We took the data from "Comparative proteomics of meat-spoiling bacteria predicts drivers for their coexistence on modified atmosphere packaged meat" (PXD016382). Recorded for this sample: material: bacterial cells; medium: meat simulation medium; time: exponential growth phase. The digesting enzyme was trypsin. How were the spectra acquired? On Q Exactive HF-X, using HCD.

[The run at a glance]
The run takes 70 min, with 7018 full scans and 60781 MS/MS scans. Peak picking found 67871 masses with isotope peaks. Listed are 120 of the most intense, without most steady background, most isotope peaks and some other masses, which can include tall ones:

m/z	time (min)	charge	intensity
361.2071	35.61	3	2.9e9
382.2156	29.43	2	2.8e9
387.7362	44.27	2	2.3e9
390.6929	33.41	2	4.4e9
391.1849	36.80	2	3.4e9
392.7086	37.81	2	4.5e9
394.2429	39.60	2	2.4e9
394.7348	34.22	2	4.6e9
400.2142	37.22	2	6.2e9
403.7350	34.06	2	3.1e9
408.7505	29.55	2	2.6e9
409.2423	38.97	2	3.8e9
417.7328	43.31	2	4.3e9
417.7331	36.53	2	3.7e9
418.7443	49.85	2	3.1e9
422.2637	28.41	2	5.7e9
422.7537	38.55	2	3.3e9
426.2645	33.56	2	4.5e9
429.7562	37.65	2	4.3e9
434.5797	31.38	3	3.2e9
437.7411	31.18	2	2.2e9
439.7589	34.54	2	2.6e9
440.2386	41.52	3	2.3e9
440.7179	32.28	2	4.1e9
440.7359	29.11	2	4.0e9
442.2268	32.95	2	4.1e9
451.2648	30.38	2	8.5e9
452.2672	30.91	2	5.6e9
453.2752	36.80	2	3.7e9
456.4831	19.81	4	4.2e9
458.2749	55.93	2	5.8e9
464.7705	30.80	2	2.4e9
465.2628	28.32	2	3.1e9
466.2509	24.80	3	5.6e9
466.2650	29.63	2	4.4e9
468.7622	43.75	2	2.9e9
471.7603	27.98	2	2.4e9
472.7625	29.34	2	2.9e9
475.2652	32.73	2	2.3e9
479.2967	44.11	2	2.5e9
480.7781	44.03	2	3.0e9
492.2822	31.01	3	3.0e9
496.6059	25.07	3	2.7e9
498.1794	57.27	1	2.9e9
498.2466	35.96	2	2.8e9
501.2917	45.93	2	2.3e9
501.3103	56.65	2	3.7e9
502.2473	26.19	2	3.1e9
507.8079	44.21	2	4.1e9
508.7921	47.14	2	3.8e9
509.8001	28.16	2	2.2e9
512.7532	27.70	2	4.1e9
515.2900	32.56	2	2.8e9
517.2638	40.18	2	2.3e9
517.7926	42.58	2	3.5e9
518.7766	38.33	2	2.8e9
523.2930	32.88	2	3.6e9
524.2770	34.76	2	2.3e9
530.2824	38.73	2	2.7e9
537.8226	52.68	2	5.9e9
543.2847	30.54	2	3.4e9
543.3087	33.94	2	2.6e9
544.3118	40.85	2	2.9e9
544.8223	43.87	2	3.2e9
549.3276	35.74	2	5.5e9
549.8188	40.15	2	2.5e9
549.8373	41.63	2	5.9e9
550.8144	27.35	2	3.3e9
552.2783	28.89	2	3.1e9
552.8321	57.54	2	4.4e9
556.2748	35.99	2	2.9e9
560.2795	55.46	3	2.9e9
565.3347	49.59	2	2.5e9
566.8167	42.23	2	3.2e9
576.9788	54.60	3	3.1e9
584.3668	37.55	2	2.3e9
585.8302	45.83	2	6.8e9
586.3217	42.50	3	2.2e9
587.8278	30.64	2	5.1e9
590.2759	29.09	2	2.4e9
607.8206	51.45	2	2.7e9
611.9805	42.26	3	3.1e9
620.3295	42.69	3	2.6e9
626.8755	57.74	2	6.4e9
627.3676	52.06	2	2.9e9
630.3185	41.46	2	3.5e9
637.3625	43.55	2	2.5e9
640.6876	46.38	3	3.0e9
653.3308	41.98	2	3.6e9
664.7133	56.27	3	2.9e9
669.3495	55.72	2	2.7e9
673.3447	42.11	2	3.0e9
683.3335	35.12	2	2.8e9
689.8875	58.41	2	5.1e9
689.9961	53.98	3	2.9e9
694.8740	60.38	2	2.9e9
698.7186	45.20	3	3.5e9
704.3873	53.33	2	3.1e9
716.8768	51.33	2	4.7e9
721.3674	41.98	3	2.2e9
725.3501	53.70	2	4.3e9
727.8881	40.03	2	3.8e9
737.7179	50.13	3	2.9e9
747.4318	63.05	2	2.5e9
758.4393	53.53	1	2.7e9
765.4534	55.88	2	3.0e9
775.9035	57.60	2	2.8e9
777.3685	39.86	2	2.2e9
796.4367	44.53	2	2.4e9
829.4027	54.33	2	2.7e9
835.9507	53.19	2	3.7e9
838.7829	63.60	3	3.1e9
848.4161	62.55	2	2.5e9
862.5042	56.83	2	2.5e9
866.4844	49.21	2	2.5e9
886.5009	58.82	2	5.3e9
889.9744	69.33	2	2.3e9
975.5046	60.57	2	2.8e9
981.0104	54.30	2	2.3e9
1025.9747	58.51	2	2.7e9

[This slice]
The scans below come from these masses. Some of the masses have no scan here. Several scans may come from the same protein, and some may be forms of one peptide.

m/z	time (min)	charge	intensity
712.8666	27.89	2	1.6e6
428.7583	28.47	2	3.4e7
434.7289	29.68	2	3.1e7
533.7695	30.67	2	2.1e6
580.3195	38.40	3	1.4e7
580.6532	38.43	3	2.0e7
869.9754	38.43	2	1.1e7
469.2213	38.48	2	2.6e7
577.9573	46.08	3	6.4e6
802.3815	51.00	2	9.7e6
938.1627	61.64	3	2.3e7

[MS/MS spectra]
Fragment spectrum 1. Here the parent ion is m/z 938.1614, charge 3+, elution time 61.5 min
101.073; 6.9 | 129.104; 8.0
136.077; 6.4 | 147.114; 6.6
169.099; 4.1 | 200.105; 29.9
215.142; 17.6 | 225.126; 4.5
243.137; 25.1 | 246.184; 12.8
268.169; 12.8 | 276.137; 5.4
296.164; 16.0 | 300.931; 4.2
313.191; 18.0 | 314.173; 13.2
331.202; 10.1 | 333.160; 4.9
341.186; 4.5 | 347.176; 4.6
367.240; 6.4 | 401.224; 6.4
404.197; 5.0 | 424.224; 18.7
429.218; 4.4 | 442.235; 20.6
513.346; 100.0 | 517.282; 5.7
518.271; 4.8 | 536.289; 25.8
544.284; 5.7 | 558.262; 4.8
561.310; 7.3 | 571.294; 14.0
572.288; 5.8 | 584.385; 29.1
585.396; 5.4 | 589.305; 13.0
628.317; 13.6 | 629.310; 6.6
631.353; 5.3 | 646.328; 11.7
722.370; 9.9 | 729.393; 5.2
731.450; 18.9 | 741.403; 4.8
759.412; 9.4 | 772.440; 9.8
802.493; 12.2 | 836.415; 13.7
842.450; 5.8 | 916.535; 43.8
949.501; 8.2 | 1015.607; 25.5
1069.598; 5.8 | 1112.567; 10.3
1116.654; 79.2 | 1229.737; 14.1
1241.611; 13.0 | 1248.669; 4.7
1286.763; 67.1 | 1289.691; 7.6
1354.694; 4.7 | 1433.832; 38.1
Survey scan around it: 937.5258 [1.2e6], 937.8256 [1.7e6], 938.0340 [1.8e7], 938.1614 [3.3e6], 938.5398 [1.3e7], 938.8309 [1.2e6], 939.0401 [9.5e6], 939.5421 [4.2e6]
Rank 1: SAGSSIKPLLDYGPAIEYLNWPTYR with an M+1 precursor
Posterior probability: 90%
Could also be: -
Source protein: Penicillin-binding protein (KII88_04440, A0AB35FZD1)
Interpreted peaks:
imm(Y) 136.077
y(4) 536.289
b(7) 631.353
y(5) 722.370
b(15)++ 729.393
y(6) 836.415
y(7) 949.501
b(11) 1069.598
y(8) 1112.567
y(9) 1241.611
b(13) 1289.691
y(10) 1354.694

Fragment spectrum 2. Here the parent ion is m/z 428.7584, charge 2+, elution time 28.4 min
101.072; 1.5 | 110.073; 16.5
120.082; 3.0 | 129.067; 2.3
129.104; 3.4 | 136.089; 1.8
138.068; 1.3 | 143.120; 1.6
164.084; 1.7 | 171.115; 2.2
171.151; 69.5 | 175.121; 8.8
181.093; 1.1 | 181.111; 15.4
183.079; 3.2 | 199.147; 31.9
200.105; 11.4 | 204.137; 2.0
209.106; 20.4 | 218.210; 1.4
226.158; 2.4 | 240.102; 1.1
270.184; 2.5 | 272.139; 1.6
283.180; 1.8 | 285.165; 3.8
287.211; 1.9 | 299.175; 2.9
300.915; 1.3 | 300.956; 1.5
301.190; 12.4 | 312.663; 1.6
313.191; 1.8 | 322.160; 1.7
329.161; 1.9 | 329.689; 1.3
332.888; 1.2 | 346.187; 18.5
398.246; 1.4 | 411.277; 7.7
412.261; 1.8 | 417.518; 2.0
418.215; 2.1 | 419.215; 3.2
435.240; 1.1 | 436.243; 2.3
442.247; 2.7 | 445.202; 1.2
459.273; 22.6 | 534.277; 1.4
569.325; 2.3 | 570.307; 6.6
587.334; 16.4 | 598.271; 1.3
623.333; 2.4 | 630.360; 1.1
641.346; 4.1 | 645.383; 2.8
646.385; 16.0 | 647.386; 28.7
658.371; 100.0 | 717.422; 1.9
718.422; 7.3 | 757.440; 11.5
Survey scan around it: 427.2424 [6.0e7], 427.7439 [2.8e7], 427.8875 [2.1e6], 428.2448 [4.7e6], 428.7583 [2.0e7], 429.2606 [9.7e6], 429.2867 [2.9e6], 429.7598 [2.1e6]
Rank 1: VVAQIGNR
Posterior probability: 99%
Could also be: -
Source protein: Penicillin-binding protein (KII88_04440, A0AB35FZD1)
Interpreted peaks:
imm(Q) 101.072
int(VA-CO) 143.120
int(VA) 171.115
a(2) 171.151
y(1) 175.121
b(2) 199.147
int(AQ) 200.105
b(3) 270.184
y(2)-NH3 272.139
int(VAQ) 299.175
int(AQI) 313.191
y(3)-NH3 329.161
y(6)++ 329.689
y(3) 346.187
b(4) 398.246
int(VAQI) 412.261
y(4)-NH3 442.247
y(4) 459.273
y(5)-NH3 570.307
y(5) 587.334
y(6)-NH3 641.346
y(6) 658.371
y(7) 757.440

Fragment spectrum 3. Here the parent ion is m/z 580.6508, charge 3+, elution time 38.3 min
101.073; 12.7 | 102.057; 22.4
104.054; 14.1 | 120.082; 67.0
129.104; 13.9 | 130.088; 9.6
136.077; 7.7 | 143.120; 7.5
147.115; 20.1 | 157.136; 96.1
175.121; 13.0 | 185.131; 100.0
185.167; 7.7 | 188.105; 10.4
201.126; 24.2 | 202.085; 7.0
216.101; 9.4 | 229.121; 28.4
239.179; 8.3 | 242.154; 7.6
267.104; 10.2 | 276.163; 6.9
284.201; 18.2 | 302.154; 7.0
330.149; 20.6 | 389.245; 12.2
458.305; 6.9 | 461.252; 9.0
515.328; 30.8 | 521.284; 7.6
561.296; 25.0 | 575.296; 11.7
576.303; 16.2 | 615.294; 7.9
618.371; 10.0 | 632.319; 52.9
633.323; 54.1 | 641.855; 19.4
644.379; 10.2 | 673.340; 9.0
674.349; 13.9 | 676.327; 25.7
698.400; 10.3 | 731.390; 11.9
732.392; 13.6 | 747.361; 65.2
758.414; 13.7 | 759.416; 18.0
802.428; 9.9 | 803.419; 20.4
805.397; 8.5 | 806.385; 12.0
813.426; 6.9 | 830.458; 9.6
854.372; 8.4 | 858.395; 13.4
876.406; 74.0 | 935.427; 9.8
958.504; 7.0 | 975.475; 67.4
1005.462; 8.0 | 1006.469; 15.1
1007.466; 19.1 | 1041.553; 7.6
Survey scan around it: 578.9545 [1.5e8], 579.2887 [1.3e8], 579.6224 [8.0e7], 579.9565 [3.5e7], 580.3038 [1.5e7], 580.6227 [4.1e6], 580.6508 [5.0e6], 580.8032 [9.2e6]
Rank 1: NTQILQATNHATLTGR with an M+1 precursor
Posterior probability: 45%
Could also be: -
Source protein: Penicillin-binding protein (KII88_04440, A0AB35FZD1), if the peptide is right
Interpreted peaks:
imm(Q) 101.073
y(1) 175.121
a(2) 188.105
b(2) 216.101
y(10)++ 521.284
b(10)++ 561.296
y(11)-H2O++ 576.303
y(6) 618.371
y(12)++ 641.855
y(13)++ 698.400
y(10) 1041.553

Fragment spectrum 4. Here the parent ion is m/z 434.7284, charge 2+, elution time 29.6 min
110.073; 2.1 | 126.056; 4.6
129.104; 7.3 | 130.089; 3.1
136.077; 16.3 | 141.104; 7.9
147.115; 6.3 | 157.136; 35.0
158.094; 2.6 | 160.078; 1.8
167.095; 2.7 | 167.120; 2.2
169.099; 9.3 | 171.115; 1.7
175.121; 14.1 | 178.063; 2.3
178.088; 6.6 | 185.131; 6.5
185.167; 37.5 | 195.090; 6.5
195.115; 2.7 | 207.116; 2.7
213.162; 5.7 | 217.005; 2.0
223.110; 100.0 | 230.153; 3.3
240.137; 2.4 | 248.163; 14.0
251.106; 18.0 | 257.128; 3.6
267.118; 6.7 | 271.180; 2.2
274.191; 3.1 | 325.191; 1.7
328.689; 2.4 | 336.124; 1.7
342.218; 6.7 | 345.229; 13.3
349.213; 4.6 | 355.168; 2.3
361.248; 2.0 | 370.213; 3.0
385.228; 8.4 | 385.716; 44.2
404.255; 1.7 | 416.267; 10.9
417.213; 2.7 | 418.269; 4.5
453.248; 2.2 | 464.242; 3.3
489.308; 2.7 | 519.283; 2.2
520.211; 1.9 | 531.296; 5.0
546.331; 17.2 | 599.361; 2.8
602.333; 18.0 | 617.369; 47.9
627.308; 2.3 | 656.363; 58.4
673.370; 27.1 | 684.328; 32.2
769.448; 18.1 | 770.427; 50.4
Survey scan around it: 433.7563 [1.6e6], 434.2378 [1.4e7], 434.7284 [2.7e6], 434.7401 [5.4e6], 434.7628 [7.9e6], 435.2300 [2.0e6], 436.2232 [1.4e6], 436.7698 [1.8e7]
Rank 1: ALGYDTTK
Posterior probability: 99%
Could also be: -
Source protein: Penicillin-binding protein (KII88_04440, A0AB35FZD1)
Interpreted peaks:
y(1)-H2O 129.104
y(1)-NH3 130.089
imm(Y) 136.077
y(1) 147.115
a(2) 157.136
b(2)-H2O 167.120
b(2) 185.131
y(2)-H2O 230.153
y(2) 248.163
y(3) 349.213
y(4) 464.242
y(5) 627.308
y(6) 684.328
Probable second peptide in the scan: SYAGAGLTK (2+), giving b(2) 251.106, y(3) 361.248, y(4) 418.269, y(5) 489.308, y(6) 546.331, y(7) 617.369

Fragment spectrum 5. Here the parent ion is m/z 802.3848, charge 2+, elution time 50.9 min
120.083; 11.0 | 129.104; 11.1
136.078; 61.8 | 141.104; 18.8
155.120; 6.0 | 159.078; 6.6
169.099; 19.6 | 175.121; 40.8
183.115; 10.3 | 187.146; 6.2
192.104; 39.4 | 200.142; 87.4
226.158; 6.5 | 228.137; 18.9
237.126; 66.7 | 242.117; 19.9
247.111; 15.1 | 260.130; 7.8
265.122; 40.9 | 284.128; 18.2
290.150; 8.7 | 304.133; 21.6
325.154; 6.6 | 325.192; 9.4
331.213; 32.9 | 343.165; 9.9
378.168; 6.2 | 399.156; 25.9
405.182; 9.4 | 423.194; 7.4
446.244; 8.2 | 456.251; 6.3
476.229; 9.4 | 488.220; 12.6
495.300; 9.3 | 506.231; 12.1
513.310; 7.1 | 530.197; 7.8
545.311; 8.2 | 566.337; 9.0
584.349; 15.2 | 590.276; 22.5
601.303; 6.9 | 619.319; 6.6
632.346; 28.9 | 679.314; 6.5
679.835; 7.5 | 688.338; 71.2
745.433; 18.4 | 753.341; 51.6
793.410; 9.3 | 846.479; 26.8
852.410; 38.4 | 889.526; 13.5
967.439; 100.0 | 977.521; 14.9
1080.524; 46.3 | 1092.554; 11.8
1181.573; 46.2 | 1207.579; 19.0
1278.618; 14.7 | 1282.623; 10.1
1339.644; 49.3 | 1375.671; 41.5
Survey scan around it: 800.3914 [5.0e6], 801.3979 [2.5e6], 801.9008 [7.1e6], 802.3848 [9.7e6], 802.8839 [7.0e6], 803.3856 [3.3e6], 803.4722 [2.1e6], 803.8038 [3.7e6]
Rank 1: YTGTTIDVYNWDR
Posterior probability: 99%
Could also be: -
Source protein: Penicillin-binding protein (KII88_04440, A0AB35FZD1)
Interpreted peaks:
imm(Y) 136.078
int(TG) 159.078
y(1) 175.121
a(2) 237.126
b(2)-H2O 247.111
b(2) 265.122
y(2) 290.150
b(3)-H2O 304.133
int(DVY) 378.168
b(4)-H2O 405.182
b(4) 423.194
y(3) 476.229
b(5)-H2O 506.231
y(4) 590.276
b(6)-H2O 619.319
y(5) 753.341
y(6) 852.410
y(7) 967.439
y(8) 1080.524
y(9) 1181.573
y(10) 1282.623
y(11) 1339.644
Probable second peptide in the scan: NLPADDMTLSVDGVR (2+), giving b(2) 228.137, b(3) 325.192, y(3) 331.213, y(4) 446.244, y(5) 545.311, y(6) 632.346, y(7) 745.433, y(8) 846.479, y(9) 977.521, y(10) 1092.554, y(11) 1207.579, y(12) 1278.618, y(13) 1375.671

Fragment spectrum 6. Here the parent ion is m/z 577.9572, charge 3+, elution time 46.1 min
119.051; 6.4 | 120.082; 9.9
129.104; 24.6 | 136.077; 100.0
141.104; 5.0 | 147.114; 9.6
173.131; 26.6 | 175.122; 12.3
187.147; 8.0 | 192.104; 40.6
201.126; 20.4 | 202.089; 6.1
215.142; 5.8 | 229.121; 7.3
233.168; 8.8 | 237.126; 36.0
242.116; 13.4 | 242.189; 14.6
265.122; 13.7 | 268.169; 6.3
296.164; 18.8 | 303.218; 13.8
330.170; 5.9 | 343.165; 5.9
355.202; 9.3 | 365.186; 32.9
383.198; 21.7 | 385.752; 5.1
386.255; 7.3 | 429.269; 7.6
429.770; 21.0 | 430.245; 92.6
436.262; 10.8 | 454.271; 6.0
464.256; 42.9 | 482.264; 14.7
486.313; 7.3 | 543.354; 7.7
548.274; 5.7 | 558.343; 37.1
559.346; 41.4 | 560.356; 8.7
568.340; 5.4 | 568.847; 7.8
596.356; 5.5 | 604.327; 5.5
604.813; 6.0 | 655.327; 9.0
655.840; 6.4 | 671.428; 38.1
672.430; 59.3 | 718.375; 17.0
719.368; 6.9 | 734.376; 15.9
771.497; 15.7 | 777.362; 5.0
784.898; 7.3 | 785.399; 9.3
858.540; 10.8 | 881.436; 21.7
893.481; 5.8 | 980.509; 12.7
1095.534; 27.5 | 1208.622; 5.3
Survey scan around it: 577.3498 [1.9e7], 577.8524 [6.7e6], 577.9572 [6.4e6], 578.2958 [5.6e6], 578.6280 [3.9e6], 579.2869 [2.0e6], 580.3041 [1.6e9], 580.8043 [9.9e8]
Relative to scan 5, the neutral mass is about 128.09 Da heavier. Recurring here: scan 5's b(2). Shifted by that mass: that scan's y(1) to 303.218 (y(2) here), y(3) to 604.327 (y(4) here), y(4) to 718.375 (y(5) here), y(5) to 881.436 (y(6) here), y(6) to 980.509 (y(7) here).
Rank 1: YTGTTIDVYNWDRK
Posterior probability: 99%
Could also be: -
Source protein: Penicillin-binding protein (KII88_04440, A0AB35FZD1)
Interpreted peaks:
y(1)-H2O 129.104
imm(Y) 136.077
y(1) 147.114
a(2) 237.126
b(2) 265.122
y(2) 303.218
int(TID) 330.170
y(8)++ 548.274
y(4) 604.327
y(9)++ 604.813
y(5) 718.375
y(12)++ 734.376
y(13)++ 784.898
y(13)++ M+1 785.399
y(6) 881.436
y(7) 980.509
y(8) 1095.534
y(9) 1208.622

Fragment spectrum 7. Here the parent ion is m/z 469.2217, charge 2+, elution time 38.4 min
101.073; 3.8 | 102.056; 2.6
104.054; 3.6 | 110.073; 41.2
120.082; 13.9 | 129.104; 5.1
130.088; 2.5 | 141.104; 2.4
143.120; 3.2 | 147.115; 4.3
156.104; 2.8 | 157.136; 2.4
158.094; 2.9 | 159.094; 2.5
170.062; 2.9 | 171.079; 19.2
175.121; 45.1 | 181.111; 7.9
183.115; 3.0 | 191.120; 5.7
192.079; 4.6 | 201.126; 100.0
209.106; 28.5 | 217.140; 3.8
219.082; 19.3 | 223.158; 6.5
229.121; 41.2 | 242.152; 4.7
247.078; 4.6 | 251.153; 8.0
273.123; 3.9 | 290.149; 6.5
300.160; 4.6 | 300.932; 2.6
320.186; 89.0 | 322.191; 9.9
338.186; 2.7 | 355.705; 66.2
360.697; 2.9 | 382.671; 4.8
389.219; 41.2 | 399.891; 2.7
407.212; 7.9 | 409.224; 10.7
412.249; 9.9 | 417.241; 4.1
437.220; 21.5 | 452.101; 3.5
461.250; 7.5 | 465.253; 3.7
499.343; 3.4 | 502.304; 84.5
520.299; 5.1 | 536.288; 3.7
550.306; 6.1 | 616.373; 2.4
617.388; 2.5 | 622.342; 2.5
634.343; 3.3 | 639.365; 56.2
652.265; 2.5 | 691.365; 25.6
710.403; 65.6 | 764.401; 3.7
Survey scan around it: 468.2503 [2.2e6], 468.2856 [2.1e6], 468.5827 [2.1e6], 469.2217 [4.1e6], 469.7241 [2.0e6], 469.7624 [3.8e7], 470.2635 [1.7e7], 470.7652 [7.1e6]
Rank 1: DMGNITMR
Posterior probability: 90%
Could also be: -
Source protein: Penicillin-binding protein (KII88_04440, A0AB35FZD1)
Interpreted peaks:
imm(M) 104.054
y(1)-NH3 158.094
y(1) 175.121
a(2) 219.082
b(2) 247.078
y(3) 407.212
y(4) 520.299
y(5) 634.343
y(6) 691.365
Probable second peptide in the scan: DIAHIVDR (2+), giving b(2) 229.121, y(2) 290.149, b(3) 300.160, y(3) 389.219, b(4) 437.220, y(4) 502.304, b(5) 550.306, y(5) 639.365, y(6) 710.403, b(7) 764.401

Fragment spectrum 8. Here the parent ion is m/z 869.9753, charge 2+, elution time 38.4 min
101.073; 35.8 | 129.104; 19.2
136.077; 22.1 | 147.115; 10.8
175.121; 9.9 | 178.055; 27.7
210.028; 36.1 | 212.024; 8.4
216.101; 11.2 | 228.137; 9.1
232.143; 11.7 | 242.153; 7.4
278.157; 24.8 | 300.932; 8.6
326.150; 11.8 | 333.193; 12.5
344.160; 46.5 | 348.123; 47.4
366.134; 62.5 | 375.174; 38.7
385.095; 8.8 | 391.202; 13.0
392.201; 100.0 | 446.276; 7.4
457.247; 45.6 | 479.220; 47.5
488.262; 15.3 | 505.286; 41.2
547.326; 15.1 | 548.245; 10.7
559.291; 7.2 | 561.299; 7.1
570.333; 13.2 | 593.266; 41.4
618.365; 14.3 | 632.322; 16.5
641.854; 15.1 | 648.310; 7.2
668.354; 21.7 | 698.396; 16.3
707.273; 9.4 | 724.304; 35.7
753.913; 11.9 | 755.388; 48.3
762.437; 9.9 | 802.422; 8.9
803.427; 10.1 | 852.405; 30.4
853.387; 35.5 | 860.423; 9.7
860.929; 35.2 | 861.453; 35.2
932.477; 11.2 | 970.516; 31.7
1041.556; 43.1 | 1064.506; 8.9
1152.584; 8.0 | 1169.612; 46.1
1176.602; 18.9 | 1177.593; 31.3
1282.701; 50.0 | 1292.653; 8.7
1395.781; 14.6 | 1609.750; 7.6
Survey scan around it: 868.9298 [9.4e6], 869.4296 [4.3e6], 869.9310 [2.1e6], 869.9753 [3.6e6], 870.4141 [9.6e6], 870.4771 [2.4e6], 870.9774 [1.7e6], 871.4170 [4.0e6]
Rank 1: NTQILQATNHATLTGR
Posterior probability: 99%
Could also be: -
Source protein: Penicillin-binding protein (KII88_04440, A0AB35FZD1)
Interpreted peaks:
imm(Q) 101.073
y(1) 175.121
b(2) 216.101
y(2) 232.143
b(3)-H2O 326.150
y(3) 333.193
b(3) 344.160
y(4) 446.276
b(4) 457.247
y(5) 547.326
b(10)++ 561.299
b(5) 570.333
y(6) 618.365
y(12)++ 641.854
b(6) 698.396
y(14)-NH3++ 753.913
prec-NH3++ 861.453
y(9) 970.516
y(10) 1041.556
y(11)-NH3 1152.584
y(11) 1169.612
y(12) 1282.701
y(13) 1395.781

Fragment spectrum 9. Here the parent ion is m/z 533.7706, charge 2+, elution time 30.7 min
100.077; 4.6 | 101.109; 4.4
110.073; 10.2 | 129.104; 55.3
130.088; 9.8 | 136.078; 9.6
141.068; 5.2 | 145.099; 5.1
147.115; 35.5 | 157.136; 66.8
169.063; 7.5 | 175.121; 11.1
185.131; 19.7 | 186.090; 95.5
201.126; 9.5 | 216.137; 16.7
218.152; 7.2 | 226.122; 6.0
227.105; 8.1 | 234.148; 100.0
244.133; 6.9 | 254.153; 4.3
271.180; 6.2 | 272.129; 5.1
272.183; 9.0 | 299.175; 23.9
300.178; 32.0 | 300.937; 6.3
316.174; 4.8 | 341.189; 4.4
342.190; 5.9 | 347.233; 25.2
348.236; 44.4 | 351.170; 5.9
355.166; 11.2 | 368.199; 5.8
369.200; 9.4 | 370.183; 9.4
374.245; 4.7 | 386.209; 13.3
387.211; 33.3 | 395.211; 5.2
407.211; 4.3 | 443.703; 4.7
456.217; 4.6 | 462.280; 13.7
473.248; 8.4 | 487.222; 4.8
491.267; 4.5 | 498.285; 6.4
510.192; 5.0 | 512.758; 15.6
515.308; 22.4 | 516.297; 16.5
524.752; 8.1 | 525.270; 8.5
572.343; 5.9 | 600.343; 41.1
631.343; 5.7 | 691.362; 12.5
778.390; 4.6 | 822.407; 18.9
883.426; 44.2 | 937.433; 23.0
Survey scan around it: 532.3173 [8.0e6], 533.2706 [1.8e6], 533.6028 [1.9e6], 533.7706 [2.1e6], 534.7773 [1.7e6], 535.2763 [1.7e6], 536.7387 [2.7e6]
Rank 1: KDMGNITMR with an M+1 precursor
Posterior probability: 85%
Could also be: -
Source protein: Penicillin-binding protein (KII88_04440, A0AB35FZD1)
Interpreted peaks:
a(1) 101.109
y(1) 175.121
a(2) 216.137
b(2)-H2O 226.122
b(2)-NH3 227.105
b(2) 244.133
y(3) 407.211
prec-NH3++ 524.752
y(6) 691.362
y(7) 822.407
y(8) 937.433

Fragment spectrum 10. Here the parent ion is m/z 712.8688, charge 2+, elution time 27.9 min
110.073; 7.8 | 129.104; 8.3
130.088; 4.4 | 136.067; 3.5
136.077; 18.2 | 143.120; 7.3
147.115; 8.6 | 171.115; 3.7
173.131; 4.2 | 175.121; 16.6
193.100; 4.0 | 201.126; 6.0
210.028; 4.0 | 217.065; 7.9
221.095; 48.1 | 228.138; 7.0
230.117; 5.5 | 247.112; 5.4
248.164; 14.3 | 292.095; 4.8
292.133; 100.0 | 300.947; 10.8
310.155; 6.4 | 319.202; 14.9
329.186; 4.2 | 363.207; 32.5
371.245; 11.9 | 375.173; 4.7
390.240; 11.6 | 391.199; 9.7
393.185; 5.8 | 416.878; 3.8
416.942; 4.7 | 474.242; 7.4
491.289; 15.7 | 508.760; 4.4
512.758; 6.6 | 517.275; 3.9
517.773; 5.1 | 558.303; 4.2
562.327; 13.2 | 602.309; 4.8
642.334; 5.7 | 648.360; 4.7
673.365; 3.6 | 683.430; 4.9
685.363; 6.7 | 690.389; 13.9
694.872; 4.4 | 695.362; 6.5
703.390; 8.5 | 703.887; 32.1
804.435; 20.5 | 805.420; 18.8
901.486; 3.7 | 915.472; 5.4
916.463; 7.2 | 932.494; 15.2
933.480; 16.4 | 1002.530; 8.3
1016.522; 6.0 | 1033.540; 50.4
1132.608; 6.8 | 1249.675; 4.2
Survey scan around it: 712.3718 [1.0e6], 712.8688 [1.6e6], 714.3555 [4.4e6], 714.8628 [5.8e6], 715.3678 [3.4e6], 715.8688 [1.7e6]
Rank 1: YGAVTQNQATAATK with an M+1 precursor
Posterior probability: 99%
Could also be: -
Source protein: Penicillin-binding protein (KII88_04440, A0AB35FZD1)
Interpreted peaks:
y(1)-H2O 129.104
y(1)-NH3 130.088
imm(Y) 136.077
int(AV-CO) 143.120
y(1) 147.115
int(AV) 171.115
int(VT-CO) 173.131
a(2) 193.100
int(VT) 201.126
b(2) 221.095
int(GAV) 228.138
int(TQ) 230.117
y(2) 248.164
b(3) 292.133
y(3) 319.202
int(VTQ) 329.186
a(4) 363.207
y(4) 390.240
b(4) 391.199
b(5)-H2O 474.242
y(5) 491.289
y(10)-NH3++ 508.760
y(10)++ 517.275
y(10)++ M+1 517.773
y(6) 562.327
y(7)-NH3 673.365
y(7) 690.389
y(8) 804.435
y(9)-NH3 915.472
y(9) 932.494
y(10)-NH3 1016.522
y(10) 1033.540
y(11) 1132.608

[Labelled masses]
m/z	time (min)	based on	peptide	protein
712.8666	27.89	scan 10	YGAVTQNQATAATK with an M+1 precursor	Penicillin-binding protein (A0AB35FZD1)
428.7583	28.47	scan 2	VVAQIGNR	Penicillin-binding protein (A0AB35FZD1)
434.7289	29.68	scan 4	ALGYDTTK	Penicillin-binding protein (A0AB35FZD1)
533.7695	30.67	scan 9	KDMGNITMR with an M+1 precursor	Penicillin-binding protein (A0AB35FZD1)
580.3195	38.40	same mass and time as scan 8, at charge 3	NTQILQATNHATLTGR	Penicillin-binding protein (A0AB35FZD1)
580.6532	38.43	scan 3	NTQILQATNHATLTGR with an M+1 precursor (only a guess)	Penicillin-binding protein (A0AB35FZD1), if the peptide is right
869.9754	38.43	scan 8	NTQILQATNHATLTGR	Penicillin-binding protein (A0AB35FZD1)
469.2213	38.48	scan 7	DMGNITMR	Penicillin-binding protein (A0AB35FZD1)
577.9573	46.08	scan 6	YTGTTIDVYNWDRK	Penicillin-binding protein (A0AB35FZD1)
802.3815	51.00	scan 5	YTGTTIDVYNWDR	Penicillin-binding protein (A0AB35FZD1)
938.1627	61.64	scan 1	SAGSSIKPLLDYGPAIEYLNWPTYR with an M+1 precursor	Penicillin-binding protein (A0AB35FZD1)

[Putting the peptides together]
- Scans 1, 2, 4, 5, 6, 7, 8, 9 and 10: 9 peptides of Penicillin-binding protein (KII88_04440, A0AB35FZD1). These scans cover residues 279-292, 329-336, 383-431 and 440-461 of its 722 residues. Scan 3 may belong here too.